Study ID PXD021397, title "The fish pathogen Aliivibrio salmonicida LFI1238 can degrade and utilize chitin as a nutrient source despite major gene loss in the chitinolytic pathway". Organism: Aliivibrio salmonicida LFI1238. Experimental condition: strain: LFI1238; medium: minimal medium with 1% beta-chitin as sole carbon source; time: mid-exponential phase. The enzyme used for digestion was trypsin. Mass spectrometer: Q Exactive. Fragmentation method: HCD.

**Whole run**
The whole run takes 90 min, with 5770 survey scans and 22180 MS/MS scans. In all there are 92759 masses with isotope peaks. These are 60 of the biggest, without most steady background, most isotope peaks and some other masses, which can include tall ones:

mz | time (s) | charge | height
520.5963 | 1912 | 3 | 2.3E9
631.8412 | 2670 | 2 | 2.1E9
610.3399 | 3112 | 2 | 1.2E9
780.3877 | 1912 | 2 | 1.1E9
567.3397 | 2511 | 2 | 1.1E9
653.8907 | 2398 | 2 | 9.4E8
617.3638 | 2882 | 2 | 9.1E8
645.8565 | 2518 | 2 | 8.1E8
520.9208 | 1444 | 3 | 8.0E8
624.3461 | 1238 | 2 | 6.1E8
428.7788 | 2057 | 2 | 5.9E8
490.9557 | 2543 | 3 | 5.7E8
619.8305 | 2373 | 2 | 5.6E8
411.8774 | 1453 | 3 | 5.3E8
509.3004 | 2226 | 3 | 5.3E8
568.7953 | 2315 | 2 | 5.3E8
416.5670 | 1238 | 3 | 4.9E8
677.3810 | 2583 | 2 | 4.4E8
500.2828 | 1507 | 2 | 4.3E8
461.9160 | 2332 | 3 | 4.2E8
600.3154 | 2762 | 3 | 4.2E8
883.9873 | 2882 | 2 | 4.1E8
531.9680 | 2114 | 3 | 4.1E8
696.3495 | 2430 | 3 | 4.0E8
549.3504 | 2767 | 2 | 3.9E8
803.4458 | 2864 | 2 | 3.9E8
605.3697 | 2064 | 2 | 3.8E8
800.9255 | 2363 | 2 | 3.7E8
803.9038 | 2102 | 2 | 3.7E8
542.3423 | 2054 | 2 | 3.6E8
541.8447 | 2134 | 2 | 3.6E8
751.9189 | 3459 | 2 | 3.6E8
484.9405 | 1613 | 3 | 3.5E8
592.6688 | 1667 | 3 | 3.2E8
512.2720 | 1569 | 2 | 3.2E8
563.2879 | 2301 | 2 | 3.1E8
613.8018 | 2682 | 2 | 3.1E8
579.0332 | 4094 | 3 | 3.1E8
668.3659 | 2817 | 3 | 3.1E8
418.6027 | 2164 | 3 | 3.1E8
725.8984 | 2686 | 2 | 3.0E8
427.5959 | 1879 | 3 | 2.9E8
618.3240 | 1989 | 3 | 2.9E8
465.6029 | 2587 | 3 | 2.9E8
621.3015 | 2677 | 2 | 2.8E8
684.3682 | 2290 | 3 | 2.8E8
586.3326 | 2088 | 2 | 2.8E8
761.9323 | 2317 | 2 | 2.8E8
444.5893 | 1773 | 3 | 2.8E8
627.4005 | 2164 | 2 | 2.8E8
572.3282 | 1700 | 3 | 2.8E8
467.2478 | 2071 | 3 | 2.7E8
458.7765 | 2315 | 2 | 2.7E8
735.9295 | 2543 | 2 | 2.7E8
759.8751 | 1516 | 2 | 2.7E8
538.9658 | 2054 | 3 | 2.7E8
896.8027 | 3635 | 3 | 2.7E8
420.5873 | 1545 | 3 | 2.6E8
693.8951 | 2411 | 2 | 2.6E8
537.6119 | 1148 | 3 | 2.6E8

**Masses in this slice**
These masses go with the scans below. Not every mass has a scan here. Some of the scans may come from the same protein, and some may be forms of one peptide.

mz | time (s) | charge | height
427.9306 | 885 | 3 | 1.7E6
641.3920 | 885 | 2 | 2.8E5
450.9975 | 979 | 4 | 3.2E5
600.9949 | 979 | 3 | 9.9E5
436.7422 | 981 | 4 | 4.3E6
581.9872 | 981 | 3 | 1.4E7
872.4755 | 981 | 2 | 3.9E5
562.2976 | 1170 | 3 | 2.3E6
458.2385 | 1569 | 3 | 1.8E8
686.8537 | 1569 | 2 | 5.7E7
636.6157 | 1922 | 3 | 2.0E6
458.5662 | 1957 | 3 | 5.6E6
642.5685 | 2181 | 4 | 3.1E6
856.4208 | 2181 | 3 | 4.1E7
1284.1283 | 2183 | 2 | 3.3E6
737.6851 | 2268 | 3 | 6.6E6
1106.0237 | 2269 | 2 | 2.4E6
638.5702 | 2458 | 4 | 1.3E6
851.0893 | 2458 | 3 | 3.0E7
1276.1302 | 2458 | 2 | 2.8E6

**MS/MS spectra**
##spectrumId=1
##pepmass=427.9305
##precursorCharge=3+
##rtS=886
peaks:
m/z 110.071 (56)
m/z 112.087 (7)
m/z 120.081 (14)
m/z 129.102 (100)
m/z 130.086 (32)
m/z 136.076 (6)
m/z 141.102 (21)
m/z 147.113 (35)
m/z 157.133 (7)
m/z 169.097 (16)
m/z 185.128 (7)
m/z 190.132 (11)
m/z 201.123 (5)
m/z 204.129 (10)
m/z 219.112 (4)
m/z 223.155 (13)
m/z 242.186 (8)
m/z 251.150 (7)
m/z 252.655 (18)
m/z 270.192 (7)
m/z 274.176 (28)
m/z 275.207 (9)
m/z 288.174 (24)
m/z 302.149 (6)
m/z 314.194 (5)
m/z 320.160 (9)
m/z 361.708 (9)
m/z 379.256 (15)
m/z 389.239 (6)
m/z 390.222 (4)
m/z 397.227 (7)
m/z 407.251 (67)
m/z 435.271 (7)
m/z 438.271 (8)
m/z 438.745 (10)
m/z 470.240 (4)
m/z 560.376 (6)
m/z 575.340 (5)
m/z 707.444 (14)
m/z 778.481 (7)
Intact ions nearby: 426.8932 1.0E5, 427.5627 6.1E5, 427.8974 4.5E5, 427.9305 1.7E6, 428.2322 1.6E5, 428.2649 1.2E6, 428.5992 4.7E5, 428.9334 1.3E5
Hits: {"RLHPAFATLKK": "99%"}
From: Exported protein (VSAL_I0356, B6EL36)
Assignments:
110.071,H immonium
112.087,R-NH3 immonium
120.081,F immonium
129.102,y1-H2O
130.086,y1-NH3
141.102,int PA-CO
147.113,y1
169.097,int PA
204.129,b3²⁺
219.112,int AF
223.155,int LH-CO
242.186,int LK
251.150,int LH
252.655,b4²⁺
270.192,b2
275.207,y2
288.174,b5²⁺
302.149,int FAT-H2O
320.160,int FAT
361.708,b6²⁺
379.256,a3
389.239,b3-H2O
390.222,b3-NH3
397.227,b7²⁺
407.251,b3
438.271,y8²⁺
438.745,b8-H2O²⁺
560.376,y5
575.340,b5
707.444,y6
778.481,y7

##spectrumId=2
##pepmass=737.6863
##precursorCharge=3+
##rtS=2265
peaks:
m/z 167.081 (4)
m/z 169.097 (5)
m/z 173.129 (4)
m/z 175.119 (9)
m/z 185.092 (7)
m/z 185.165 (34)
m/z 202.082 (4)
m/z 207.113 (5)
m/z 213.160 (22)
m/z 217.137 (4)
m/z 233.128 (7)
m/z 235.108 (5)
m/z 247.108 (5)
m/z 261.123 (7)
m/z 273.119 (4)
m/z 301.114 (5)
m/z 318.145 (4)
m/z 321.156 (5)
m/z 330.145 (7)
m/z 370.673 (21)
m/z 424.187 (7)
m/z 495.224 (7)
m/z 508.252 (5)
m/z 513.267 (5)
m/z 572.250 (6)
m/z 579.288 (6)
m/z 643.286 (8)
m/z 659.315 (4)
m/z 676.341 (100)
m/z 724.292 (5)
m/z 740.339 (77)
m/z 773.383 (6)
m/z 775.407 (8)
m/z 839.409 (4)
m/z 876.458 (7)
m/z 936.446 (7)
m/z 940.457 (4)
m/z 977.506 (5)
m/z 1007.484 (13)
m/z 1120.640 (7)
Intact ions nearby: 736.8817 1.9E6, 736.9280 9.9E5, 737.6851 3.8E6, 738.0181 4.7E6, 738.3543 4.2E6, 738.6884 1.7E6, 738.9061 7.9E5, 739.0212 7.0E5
Hits: {"IVADNPYYAYTTVPASM[Oxidation]YR": "99%"}
From: Exported protein (VSAL_I0356, B6EL36)
Assignments:
169.097,int PA
175.119,y1
185.165,a2
207.113,int YA-CO
213.160,b2
233.128,int PY-CO
235.108,int YA
261.123,int PY
301.114,int ADN
321.156,y2-NH3
370.673,y6²⁺
424.187,int PYY
495.224,int PYYA
508.252,y4-CH4SO
513.267,b5
572.250,y4
579.288,y5-CH4SO
643.286,y5
676.341,y6-CH4SO
740.339,y6
773.383,b7
775.407,y7-CH4SO
839.409,y7
876.458,y8-CH4SO
936.446,b8
940.457,y8
977.506,y9-CH4SO
1007.484,b9

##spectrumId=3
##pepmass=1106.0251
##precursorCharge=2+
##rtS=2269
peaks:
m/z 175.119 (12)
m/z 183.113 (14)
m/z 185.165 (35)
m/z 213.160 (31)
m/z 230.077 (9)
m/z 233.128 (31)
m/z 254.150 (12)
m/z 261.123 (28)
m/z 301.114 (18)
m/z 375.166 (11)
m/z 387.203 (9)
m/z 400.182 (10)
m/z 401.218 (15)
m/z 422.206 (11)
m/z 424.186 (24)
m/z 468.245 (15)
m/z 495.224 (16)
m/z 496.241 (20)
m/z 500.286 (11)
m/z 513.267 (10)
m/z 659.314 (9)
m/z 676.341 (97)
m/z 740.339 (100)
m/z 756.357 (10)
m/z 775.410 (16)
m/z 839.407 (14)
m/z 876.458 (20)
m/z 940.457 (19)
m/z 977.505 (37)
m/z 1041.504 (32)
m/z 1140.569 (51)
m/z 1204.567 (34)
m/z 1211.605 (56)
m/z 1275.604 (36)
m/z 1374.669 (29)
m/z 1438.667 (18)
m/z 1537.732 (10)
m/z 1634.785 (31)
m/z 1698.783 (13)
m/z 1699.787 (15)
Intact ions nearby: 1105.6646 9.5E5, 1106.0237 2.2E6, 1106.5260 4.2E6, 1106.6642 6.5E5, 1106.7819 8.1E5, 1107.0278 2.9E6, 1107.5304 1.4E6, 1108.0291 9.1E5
Same neutral mass as scan 2, at another charge and at about the same time. Recurring here: that scan's b2, b5, y1, y6, y7 and y8.
Hits: {"IVADNPYYAYTTVPASM[Oxidation]YR": "99%"}
From: Exported protein (VSAL_I0356, B6EL36)
Assignments:
175.119,y1
185.165,a2
213.160,b2
301.114,int ADN
375.166,int NPY
400.182,int VADN
424.186,int PYY
495.224,int PYYA
496.241,b5-NH3
513.267,b5
676.341,y6-CH4SO
740.339,y6
756.357,b7-NH3
775.410,y7-CH4SO
839.407,y7
876.458,y8-CH4SO
940.457,y8
977.505,y9-CH4SO
1041.504,y9
1140.569,y10-CH4SO
1204.567,y10
1211.605,y11-CH4SO
1275.604,y11
1374.669,y12-CH4SO
1438.667,y12
1537.732,y13-CH4SO
1634.785,y14-CH4SO
1698.783,y14
1699.787,y14 M+1

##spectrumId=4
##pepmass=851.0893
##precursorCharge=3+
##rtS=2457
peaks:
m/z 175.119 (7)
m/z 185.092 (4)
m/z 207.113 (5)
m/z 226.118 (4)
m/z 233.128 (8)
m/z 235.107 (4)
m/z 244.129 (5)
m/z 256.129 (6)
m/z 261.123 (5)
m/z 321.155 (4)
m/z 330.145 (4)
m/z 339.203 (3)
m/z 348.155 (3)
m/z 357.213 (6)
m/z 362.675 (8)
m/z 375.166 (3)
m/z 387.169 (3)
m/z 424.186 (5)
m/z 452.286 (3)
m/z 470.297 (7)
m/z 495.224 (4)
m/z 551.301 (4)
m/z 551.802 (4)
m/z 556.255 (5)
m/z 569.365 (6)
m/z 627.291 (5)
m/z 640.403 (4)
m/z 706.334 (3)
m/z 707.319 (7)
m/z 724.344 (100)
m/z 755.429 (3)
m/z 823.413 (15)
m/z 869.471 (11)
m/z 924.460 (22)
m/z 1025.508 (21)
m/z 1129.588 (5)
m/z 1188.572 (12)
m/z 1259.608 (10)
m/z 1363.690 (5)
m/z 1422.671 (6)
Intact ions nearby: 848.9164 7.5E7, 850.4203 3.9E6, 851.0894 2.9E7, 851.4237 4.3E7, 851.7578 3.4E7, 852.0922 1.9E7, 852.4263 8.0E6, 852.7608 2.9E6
Hits: {"IDKIVADNPYYAYTTVPASMYR": "99%"}
From: Exported protein (VSAL_I0356, B6EL36)
Assignments:
175.119,y1
207.113,int YA-CO
233.128,int PY-CO
235.107,int YA
244.129,int DK
256.129,int PAS
261.123,int PY
321.155,y2-NH3
339.203,b3-H2O
357.213,b3
362.675,y6²⁺
375.166,int NPY
387.169,int PASM
424.186,int PYY
452.286,b4-H2O
470.297,b4
495.224,int PYYA
556.255,y4
569.365,b5
627.291,y5
640.403,b6
706.334,y6-H2O
707.319,y6-NH3
724.344,y6
755.429,b7
823.413,y7
869.471,b8
924.460,y8
1025.508,y9
1129.588,b10
1188.572,y10
1259.608,y11
1363.690,b12
1422.671,y12

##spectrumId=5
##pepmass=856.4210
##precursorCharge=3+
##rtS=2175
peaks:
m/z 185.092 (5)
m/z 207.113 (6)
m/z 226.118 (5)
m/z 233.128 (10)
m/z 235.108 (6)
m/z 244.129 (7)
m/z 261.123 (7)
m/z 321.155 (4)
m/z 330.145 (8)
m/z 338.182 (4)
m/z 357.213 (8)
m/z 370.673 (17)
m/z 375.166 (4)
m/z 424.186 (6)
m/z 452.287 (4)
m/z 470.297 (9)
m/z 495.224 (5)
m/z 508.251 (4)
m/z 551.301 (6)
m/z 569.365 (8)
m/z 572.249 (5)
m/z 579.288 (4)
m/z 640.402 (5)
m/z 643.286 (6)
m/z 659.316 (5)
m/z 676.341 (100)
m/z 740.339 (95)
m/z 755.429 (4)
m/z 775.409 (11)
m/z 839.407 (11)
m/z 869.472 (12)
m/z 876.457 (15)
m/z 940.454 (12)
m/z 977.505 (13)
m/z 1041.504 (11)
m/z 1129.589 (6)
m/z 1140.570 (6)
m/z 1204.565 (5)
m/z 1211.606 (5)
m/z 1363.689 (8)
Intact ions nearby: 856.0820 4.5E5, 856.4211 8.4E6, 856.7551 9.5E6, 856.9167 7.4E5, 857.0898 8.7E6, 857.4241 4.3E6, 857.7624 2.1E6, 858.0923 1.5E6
Against scan 4, this peptide measures about 16.00 Da heavier. Shared peaks include that scan's b3, b4, b5, b6, b7, b8, b10 and b12. Moved by the same mass, divided by the ion's charge: scan 4's y4 to 572.249, y5 to 643.286, y6 to 740.339, y6²⁺ to 370.673, y7 to 839.407.
Hits: {"IDKIVADNPYYAYTTVPASM[Oxidation]YR": "99%"}
From: Exported protein (VSAL_I0356, B6EL36)
Assignments:
207.113,int YA-CO
233.128,int PY-CO
235.108,int YA
244.129,int DK
261.123,int PY
321.155,y2-NH3
338.182,y2
357.213,b3
370.673,y6²⁺
375.166,int NPY
424.186,int PYY
452.287,b4-H2O
470.297,b4
495.224,int PYYA
508.251,y4-CH4SO
569.365,b5
572.249,y4
579.288,y5-CH4SO
640.402,b6
643.286,y5
676.341,y6-CH4SO
740.339,y6
755.429,b7
775.409,y7-CH4SO
839.407,y7
869.472,b8
876.457,y8-CH4SO
940.454,y8
977.505,y9-CH4SO
1041.504,y9
1129.589,b10
1140.570,y10-CH4SO
1204.565,y10
1211.606,y11-CH4SO
1363.689,b12

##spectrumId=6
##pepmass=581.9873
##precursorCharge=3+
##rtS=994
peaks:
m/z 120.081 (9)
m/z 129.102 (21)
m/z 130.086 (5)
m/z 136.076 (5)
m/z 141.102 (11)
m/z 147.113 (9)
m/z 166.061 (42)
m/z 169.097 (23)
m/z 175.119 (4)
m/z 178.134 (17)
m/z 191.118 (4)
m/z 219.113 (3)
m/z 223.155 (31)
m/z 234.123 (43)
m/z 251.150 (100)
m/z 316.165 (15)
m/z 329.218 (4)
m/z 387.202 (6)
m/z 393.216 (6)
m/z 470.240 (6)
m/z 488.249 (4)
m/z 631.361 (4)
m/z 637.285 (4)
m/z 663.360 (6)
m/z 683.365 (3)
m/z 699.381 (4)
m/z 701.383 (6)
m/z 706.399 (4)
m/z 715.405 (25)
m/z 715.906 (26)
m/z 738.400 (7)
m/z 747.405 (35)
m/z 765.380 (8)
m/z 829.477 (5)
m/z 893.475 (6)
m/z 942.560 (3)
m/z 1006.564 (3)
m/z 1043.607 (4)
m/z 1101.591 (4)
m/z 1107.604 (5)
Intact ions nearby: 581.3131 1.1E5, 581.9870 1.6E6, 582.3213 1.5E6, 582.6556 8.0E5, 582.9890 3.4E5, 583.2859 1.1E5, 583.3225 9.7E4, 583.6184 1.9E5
Hits: {"LHPAFATLKKEDM[Oxidation]VK": "99%"}
From: Exported protein (VSAL_I0356, B6EL36)
Assignments:
120.081,F immonium
129.102,y1-H2O
130.086,y1-NH3
141.102,int PA-CO
147.113,y1
169.097,int PA
191.118,int AF-CO
219.113,int AF
223.155,a2
251.150,b2
316.165,int PAF
329.218,y3-CH4SO
387.202,int PAFA
393.216,y3
488.249,int PAFAT
631.361,y11-CH4SO²⁺
637.285,y5
663.360,y11²⁺
701.383,y6-CH4SO
715.405,y13-CH4SO²⁺
715.906,y13-CH4SO²⁺ M+1
738.400,b7
747.405,y13²⁺
765.380,y6
829.477,y7-CH4SO
893.475,y7
942.560,y8-CH4SO
1006.564,y8
1043.607,y9-CH4SO
1107.604,y9

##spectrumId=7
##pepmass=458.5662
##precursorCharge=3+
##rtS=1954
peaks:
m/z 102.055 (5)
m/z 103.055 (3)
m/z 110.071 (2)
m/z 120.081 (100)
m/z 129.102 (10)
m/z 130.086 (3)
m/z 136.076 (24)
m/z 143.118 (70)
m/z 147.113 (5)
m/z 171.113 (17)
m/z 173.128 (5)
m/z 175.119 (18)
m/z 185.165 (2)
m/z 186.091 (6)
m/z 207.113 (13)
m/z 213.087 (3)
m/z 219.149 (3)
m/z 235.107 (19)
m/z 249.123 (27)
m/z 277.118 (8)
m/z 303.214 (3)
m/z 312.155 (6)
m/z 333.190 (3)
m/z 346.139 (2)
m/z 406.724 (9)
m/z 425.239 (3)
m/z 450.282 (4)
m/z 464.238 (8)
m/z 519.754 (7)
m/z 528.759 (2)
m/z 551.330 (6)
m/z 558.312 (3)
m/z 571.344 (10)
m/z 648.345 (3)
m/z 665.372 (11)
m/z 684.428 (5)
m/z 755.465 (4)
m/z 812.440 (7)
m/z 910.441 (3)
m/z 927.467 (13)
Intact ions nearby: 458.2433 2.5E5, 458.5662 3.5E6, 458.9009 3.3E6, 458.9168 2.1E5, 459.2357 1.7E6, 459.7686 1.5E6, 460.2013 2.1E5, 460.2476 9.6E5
Hits: {"AVFEN[Deamidated]FNTFKR": "99%"}
From: Exported protein (VSAL_I0356, B6EL36)
Assignments:
102.055,E immonium
120.081,F immonium
143.118,a2
171.113,b2
175.119,y1
249.123,int TF
277.118,int FE
303.214,y2
333.190,y5²⁺
406.724,y6²⁺
450.282,y3
464.238,y7²⁺
519.754,y8-H2O²⁺
528.759,y8²⁺
551.330,y4
648.345,y5-NH3
665.372,y5
812.440,y6
910.441,y7-NH3
927.467,y7

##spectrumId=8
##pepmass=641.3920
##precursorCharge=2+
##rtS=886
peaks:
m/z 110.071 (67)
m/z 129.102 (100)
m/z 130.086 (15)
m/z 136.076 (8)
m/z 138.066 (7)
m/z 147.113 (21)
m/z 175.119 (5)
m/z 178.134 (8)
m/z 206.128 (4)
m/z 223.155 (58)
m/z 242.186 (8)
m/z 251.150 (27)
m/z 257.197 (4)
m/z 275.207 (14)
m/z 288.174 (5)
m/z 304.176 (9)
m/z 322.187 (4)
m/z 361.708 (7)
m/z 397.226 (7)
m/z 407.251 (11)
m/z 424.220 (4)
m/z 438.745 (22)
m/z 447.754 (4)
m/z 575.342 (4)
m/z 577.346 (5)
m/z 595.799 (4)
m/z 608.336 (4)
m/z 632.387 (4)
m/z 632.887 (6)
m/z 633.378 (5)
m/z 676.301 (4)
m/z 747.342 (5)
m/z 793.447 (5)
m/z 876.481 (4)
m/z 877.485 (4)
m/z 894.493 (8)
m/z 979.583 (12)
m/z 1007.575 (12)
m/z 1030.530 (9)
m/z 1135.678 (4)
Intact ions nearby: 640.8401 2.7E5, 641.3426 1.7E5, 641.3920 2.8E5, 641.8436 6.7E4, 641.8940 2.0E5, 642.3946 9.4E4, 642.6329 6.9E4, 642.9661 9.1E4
Same neutral mass as scan 1, at another charge and at about the same time. Shared peaks include scan 1's b3, b5, b5²⁺, b6²⁺, b7²⁺, y1 and y2.
Hits: {"RLHPAFATLKK": "99%"}
From: Exported protein (VSAL_I0356, B6EL36)
Assignments:
110.071,H immonium
129.102,y1-H2O
130.086,y1-NH3
147.113,y1
242.186,int LK
257.197,y2-H2O
275.207,y2
288.174,b5²⁺
361.708,b6²⁺
397.226,b7²⁺
407.251,b3
438.745,b8-H2O²⁺
447.754,b8²⁺
575.342,b5
632.387,p-H2O²⁺
632.887,p-H2O²⁺ M+1
793.447,b7
876.481,b8-H2O
877.485,b8-H2O M+1
894.493,b8
979.583,a9
1007.575,b9
1135.678,b10
Likely also present: HIALVAHDNYK (2+), giving b2 251.150, b3 322.187, y3 424.220, y5 676.301, y6 747.342, y9 1030.530

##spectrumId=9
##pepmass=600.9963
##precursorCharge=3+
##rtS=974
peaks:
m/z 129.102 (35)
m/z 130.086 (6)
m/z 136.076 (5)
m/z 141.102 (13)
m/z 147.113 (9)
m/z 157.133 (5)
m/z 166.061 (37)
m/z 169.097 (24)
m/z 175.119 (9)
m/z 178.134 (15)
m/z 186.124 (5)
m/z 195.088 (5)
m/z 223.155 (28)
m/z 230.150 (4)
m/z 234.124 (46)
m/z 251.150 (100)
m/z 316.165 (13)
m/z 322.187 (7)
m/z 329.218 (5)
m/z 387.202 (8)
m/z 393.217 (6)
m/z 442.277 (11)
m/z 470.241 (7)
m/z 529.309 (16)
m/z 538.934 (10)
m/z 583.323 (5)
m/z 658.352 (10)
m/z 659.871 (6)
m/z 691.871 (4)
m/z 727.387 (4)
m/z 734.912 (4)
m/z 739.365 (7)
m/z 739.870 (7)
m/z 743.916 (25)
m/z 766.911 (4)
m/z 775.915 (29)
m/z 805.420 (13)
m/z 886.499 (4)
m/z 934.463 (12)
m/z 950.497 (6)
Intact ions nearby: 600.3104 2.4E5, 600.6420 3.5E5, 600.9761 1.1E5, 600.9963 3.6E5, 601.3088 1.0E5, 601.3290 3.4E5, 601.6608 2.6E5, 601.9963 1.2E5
Hits: {"LHPAFATLKK[Carbamidomethyl]EDM[Oxidation]VK": "20%", "LHPAFATLK[Carbamidomethyl]KEDM[Oxidation]VK": "15%"}
From: Exported protein (VSAL_I0356, B6EL36), if the peptide is right
Assignments under the best match:
129.102,y1-H2O
130.086,y1-NH3
147.113,y1
223.155,a2
251.150,b2
316.165,int PAF
329.218,y3-CH4SO
387.202,int PAFA
393.217,y3
659.871,y11-CH4SO²⁺
691.871,y11²⁺
727.387,y12²⁺
743.916,y13-CH4SO²⁺
766.911,y13-H2O²⁺
775.915,y13²⁺
886.499,y7-CH4SO
950.497,y7

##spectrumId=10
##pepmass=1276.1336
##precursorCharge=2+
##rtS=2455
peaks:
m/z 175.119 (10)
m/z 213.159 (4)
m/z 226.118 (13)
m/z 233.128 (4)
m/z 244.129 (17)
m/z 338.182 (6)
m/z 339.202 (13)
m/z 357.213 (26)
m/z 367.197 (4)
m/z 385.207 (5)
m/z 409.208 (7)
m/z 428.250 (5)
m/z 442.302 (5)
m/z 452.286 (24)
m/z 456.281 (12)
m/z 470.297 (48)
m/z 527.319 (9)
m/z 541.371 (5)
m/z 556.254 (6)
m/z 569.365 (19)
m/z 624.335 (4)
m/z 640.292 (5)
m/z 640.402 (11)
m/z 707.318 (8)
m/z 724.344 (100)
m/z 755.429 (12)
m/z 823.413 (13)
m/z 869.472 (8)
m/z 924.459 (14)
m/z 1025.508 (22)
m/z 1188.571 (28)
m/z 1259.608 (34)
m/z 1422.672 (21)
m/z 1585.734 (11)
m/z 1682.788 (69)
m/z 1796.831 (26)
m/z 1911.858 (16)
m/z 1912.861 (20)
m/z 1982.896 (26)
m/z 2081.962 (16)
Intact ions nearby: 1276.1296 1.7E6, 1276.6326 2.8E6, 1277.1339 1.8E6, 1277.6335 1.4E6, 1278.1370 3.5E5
The same neutral mass as scan 4, at another charge and at about the same time. Shared peaks include scan 4's y4, y6, y7, y8, y9, y10, y11 and y12.
Hits: {"IDKIVADNPYYAYTTVPASMYR": "99%"}
From: Exported protein (VSAL_I0356, B6EL36)
Assignments:
175.119,y1
213.159,int IV
244.129,int DK
338.182,y2
339.202,b3-H2O
357.213,b3
442.302,a4
452.286,b4-H2O
456.281,int DKIV
470.297,b4
541.371,a5
556.254,y4
569.365,b5
640.402,b6
707.318,y6-NH3
724.344,y6
755.429,b7
823.413,y7
869.472,b8
924.459,y8
1025.508,y9
1188.571,y10
1259.608,y11
1422.672,y12
1585.734,y13
1682.788,y14
1796.831,y15
1911.858,y16
1912.861,y16 M+1
1982.896,y17
2081.962,y18

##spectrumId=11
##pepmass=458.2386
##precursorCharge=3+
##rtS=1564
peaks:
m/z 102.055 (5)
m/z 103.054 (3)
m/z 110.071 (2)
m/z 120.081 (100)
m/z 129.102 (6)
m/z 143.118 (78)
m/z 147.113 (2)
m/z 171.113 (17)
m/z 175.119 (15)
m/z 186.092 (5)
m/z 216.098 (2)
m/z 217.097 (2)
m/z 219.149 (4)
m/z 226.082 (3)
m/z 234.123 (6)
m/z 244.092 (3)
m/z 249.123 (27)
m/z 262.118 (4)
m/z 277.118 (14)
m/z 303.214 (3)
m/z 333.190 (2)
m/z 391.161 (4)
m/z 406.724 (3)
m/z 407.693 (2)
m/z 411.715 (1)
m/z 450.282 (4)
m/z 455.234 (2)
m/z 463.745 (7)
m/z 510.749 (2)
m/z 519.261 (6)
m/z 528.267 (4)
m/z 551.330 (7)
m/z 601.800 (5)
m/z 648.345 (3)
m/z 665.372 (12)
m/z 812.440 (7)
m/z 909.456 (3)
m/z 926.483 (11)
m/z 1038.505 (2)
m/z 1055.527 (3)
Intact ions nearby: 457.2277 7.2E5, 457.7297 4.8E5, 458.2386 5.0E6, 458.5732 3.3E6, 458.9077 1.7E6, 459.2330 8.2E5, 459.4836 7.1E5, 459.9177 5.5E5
Relative to scan 7, the neutral mass is about 0.98 Da lighter. The peaks in common include scan 7's y1, y2, y3, y4, y5, y5²⁺, y6 and y6²⁺. Shifted by that mass, divided by the ion's charge: that scan's y7 to 926.483, y7²⁺ to 463.745, y8²⁺ to 528.267.
Hits: {"AVFENFNTFKR": "99%"}
From: Exported protein (VSAL_I0356, B6EL36)
Assignments:
102.055,E immonium
120.081,F immonium
143.118,a2
171.113,b2
175.119,y1
216.098,int NT
226.082,int EN-H2O
234.123,int NF-CO
244.092,int EN
249.123,int TF
262.118,int NF
277.118,int FE
303.214,y2
333.190,y5²⁺
391.161,int FEN
406.724,y6²⁺
450.282,y3
455.234,y7-NH3²⁺
463.745,y7²⁺
519.261,y8-H2O²⁺
528.267,y8²⁺
551.330,y4
601.800,y9²⁺
648.345,y5-NH3
665.372,y5
812.440,y6
909.456,y7-NH3
926.483,y7
1038.505,y8-NH3
1055.527,y8

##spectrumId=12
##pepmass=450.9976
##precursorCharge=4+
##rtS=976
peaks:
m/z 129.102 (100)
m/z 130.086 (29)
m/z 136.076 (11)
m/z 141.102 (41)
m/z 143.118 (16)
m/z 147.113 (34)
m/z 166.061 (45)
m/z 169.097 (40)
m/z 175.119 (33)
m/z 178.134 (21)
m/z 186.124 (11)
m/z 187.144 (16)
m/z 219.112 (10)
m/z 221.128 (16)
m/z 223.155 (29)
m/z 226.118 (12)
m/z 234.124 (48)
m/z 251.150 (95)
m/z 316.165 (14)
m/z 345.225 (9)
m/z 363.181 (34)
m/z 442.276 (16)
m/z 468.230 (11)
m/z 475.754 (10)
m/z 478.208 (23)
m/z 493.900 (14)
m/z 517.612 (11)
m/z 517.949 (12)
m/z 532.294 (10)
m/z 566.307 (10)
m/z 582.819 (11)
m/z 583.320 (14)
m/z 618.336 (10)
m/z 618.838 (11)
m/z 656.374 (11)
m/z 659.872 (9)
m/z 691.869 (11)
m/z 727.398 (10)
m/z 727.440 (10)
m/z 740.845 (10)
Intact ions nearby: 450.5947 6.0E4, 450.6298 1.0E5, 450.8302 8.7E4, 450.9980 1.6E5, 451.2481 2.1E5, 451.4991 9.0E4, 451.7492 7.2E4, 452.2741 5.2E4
Hits: {"LHPAFATLKK[Carbamidomethyl]EDM[Oxidation]VK": "35%", "LHPAFATLK[Carbamidomethyl]KEDM[Oxidation]VK": "30%", "LHPAFATLKKE[Carbamidomethyl]DM[Oxidation]VK": "5%"}
From: Exported protein (VSAL_I0356, B6EL36), if the peptide is right
Assignments under the best match:
129.102,y1-H2O
130.086,y1-NH3
147.113,y1
223.155,a2
251.150,b2
316.165,int PAF
475.754,y7²⁺
517.612,y13³⁺
517.949,y13³⁺ M+1
532.294,y8²⁺
566.307,b5
582.819,y9²⁺
583.320,y9²⁺ M+1
618.336,y10²⁺
618.838,y10²⁺ M+1
659.872,y11-CH4SO²⁺
691.869,y11²⁺

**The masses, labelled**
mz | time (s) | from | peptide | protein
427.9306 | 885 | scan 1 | RLHPAFATLKK | Exported protein (B6EL36)
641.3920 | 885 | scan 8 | RLHPAFATLKK | Exported protein (B6EL36)
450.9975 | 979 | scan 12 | LHPAFATLKK[Carbamidomethyl]EDM[Oxidation]VK (only a guess) | Exported protein (B6EL36), if the peptide is right
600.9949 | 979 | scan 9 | LHPAFATLKK[Carbamidomethyl]EDM[Oxidation]VK (only a guess) | Exported protein (B6EL36), if the peptide is right
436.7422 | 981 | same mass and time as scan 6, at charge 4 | LHPAFATLKKEDM[Oxidation]VK | Exported protein (B6EL36)
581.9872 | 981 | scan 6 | LHPAFATLKKEDM[Oxidation]VK | Exported protein (B6EL36)
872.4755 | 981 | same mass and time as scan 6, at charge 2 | LHPAFATLKKEDM[Oxidation]VK | Exported protein (B6EL36)
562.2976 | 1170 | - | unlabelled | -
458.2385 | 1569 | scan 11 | AVFENFNTFKR | Exported protein (B6EL36)
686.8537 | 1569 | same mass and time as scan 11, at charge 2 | AVFENFNTFKR | Exported protein (B6EL36)
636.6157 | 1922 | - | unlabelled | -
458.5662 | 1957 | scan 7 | AVFEN[Deamidated]FNTFKR | Exported protein (B6EL36)
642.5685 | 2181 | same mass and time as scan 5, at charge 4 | IDKIVADNPYYAYTTVPASM[Oxidation]YR | Exported protein (B6EL36)
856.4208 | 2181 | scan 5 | IDKIVADNPYYAYTTVPASM[Oxidation]YR | Exported protein (B6EL36)
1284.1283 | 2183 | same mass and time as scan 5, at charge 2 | IDKIVADNPYYAYTTVPASM[Oxidation]YR | Exported protein (B6EL36)
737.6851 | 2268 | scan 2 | IVADNPYYAYTTVPASM[Oxidation]YR | Exported protein (B6EL36)
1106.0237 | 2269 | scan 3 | IVADNPYYAYTTVPASM[Oxidation]YR | Exported protein (B6EL36)
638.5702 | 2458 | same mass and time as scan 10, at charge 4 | IDKIVADNPYYAYTTVPASMYR | Exported protein (B6EL36)
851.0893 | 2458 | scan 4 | IDKIVADNPYYAYTTVPASMYR | Exported protein (B6EL36)
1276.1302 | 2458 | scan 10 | IDKIVADNPYYAYTTVPASMYR | Exported protein (B6EL36)

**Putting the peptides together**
- Scans 1, 2, 3, 4, 5, 6, 7, 8, 10 and 11: 5 peptides of Exported protein (VSAL_I0356, B6EL36). These scans cover residues 224-245 and 277-302 of its 324 residues. Scans 9 and 12 may belong here too.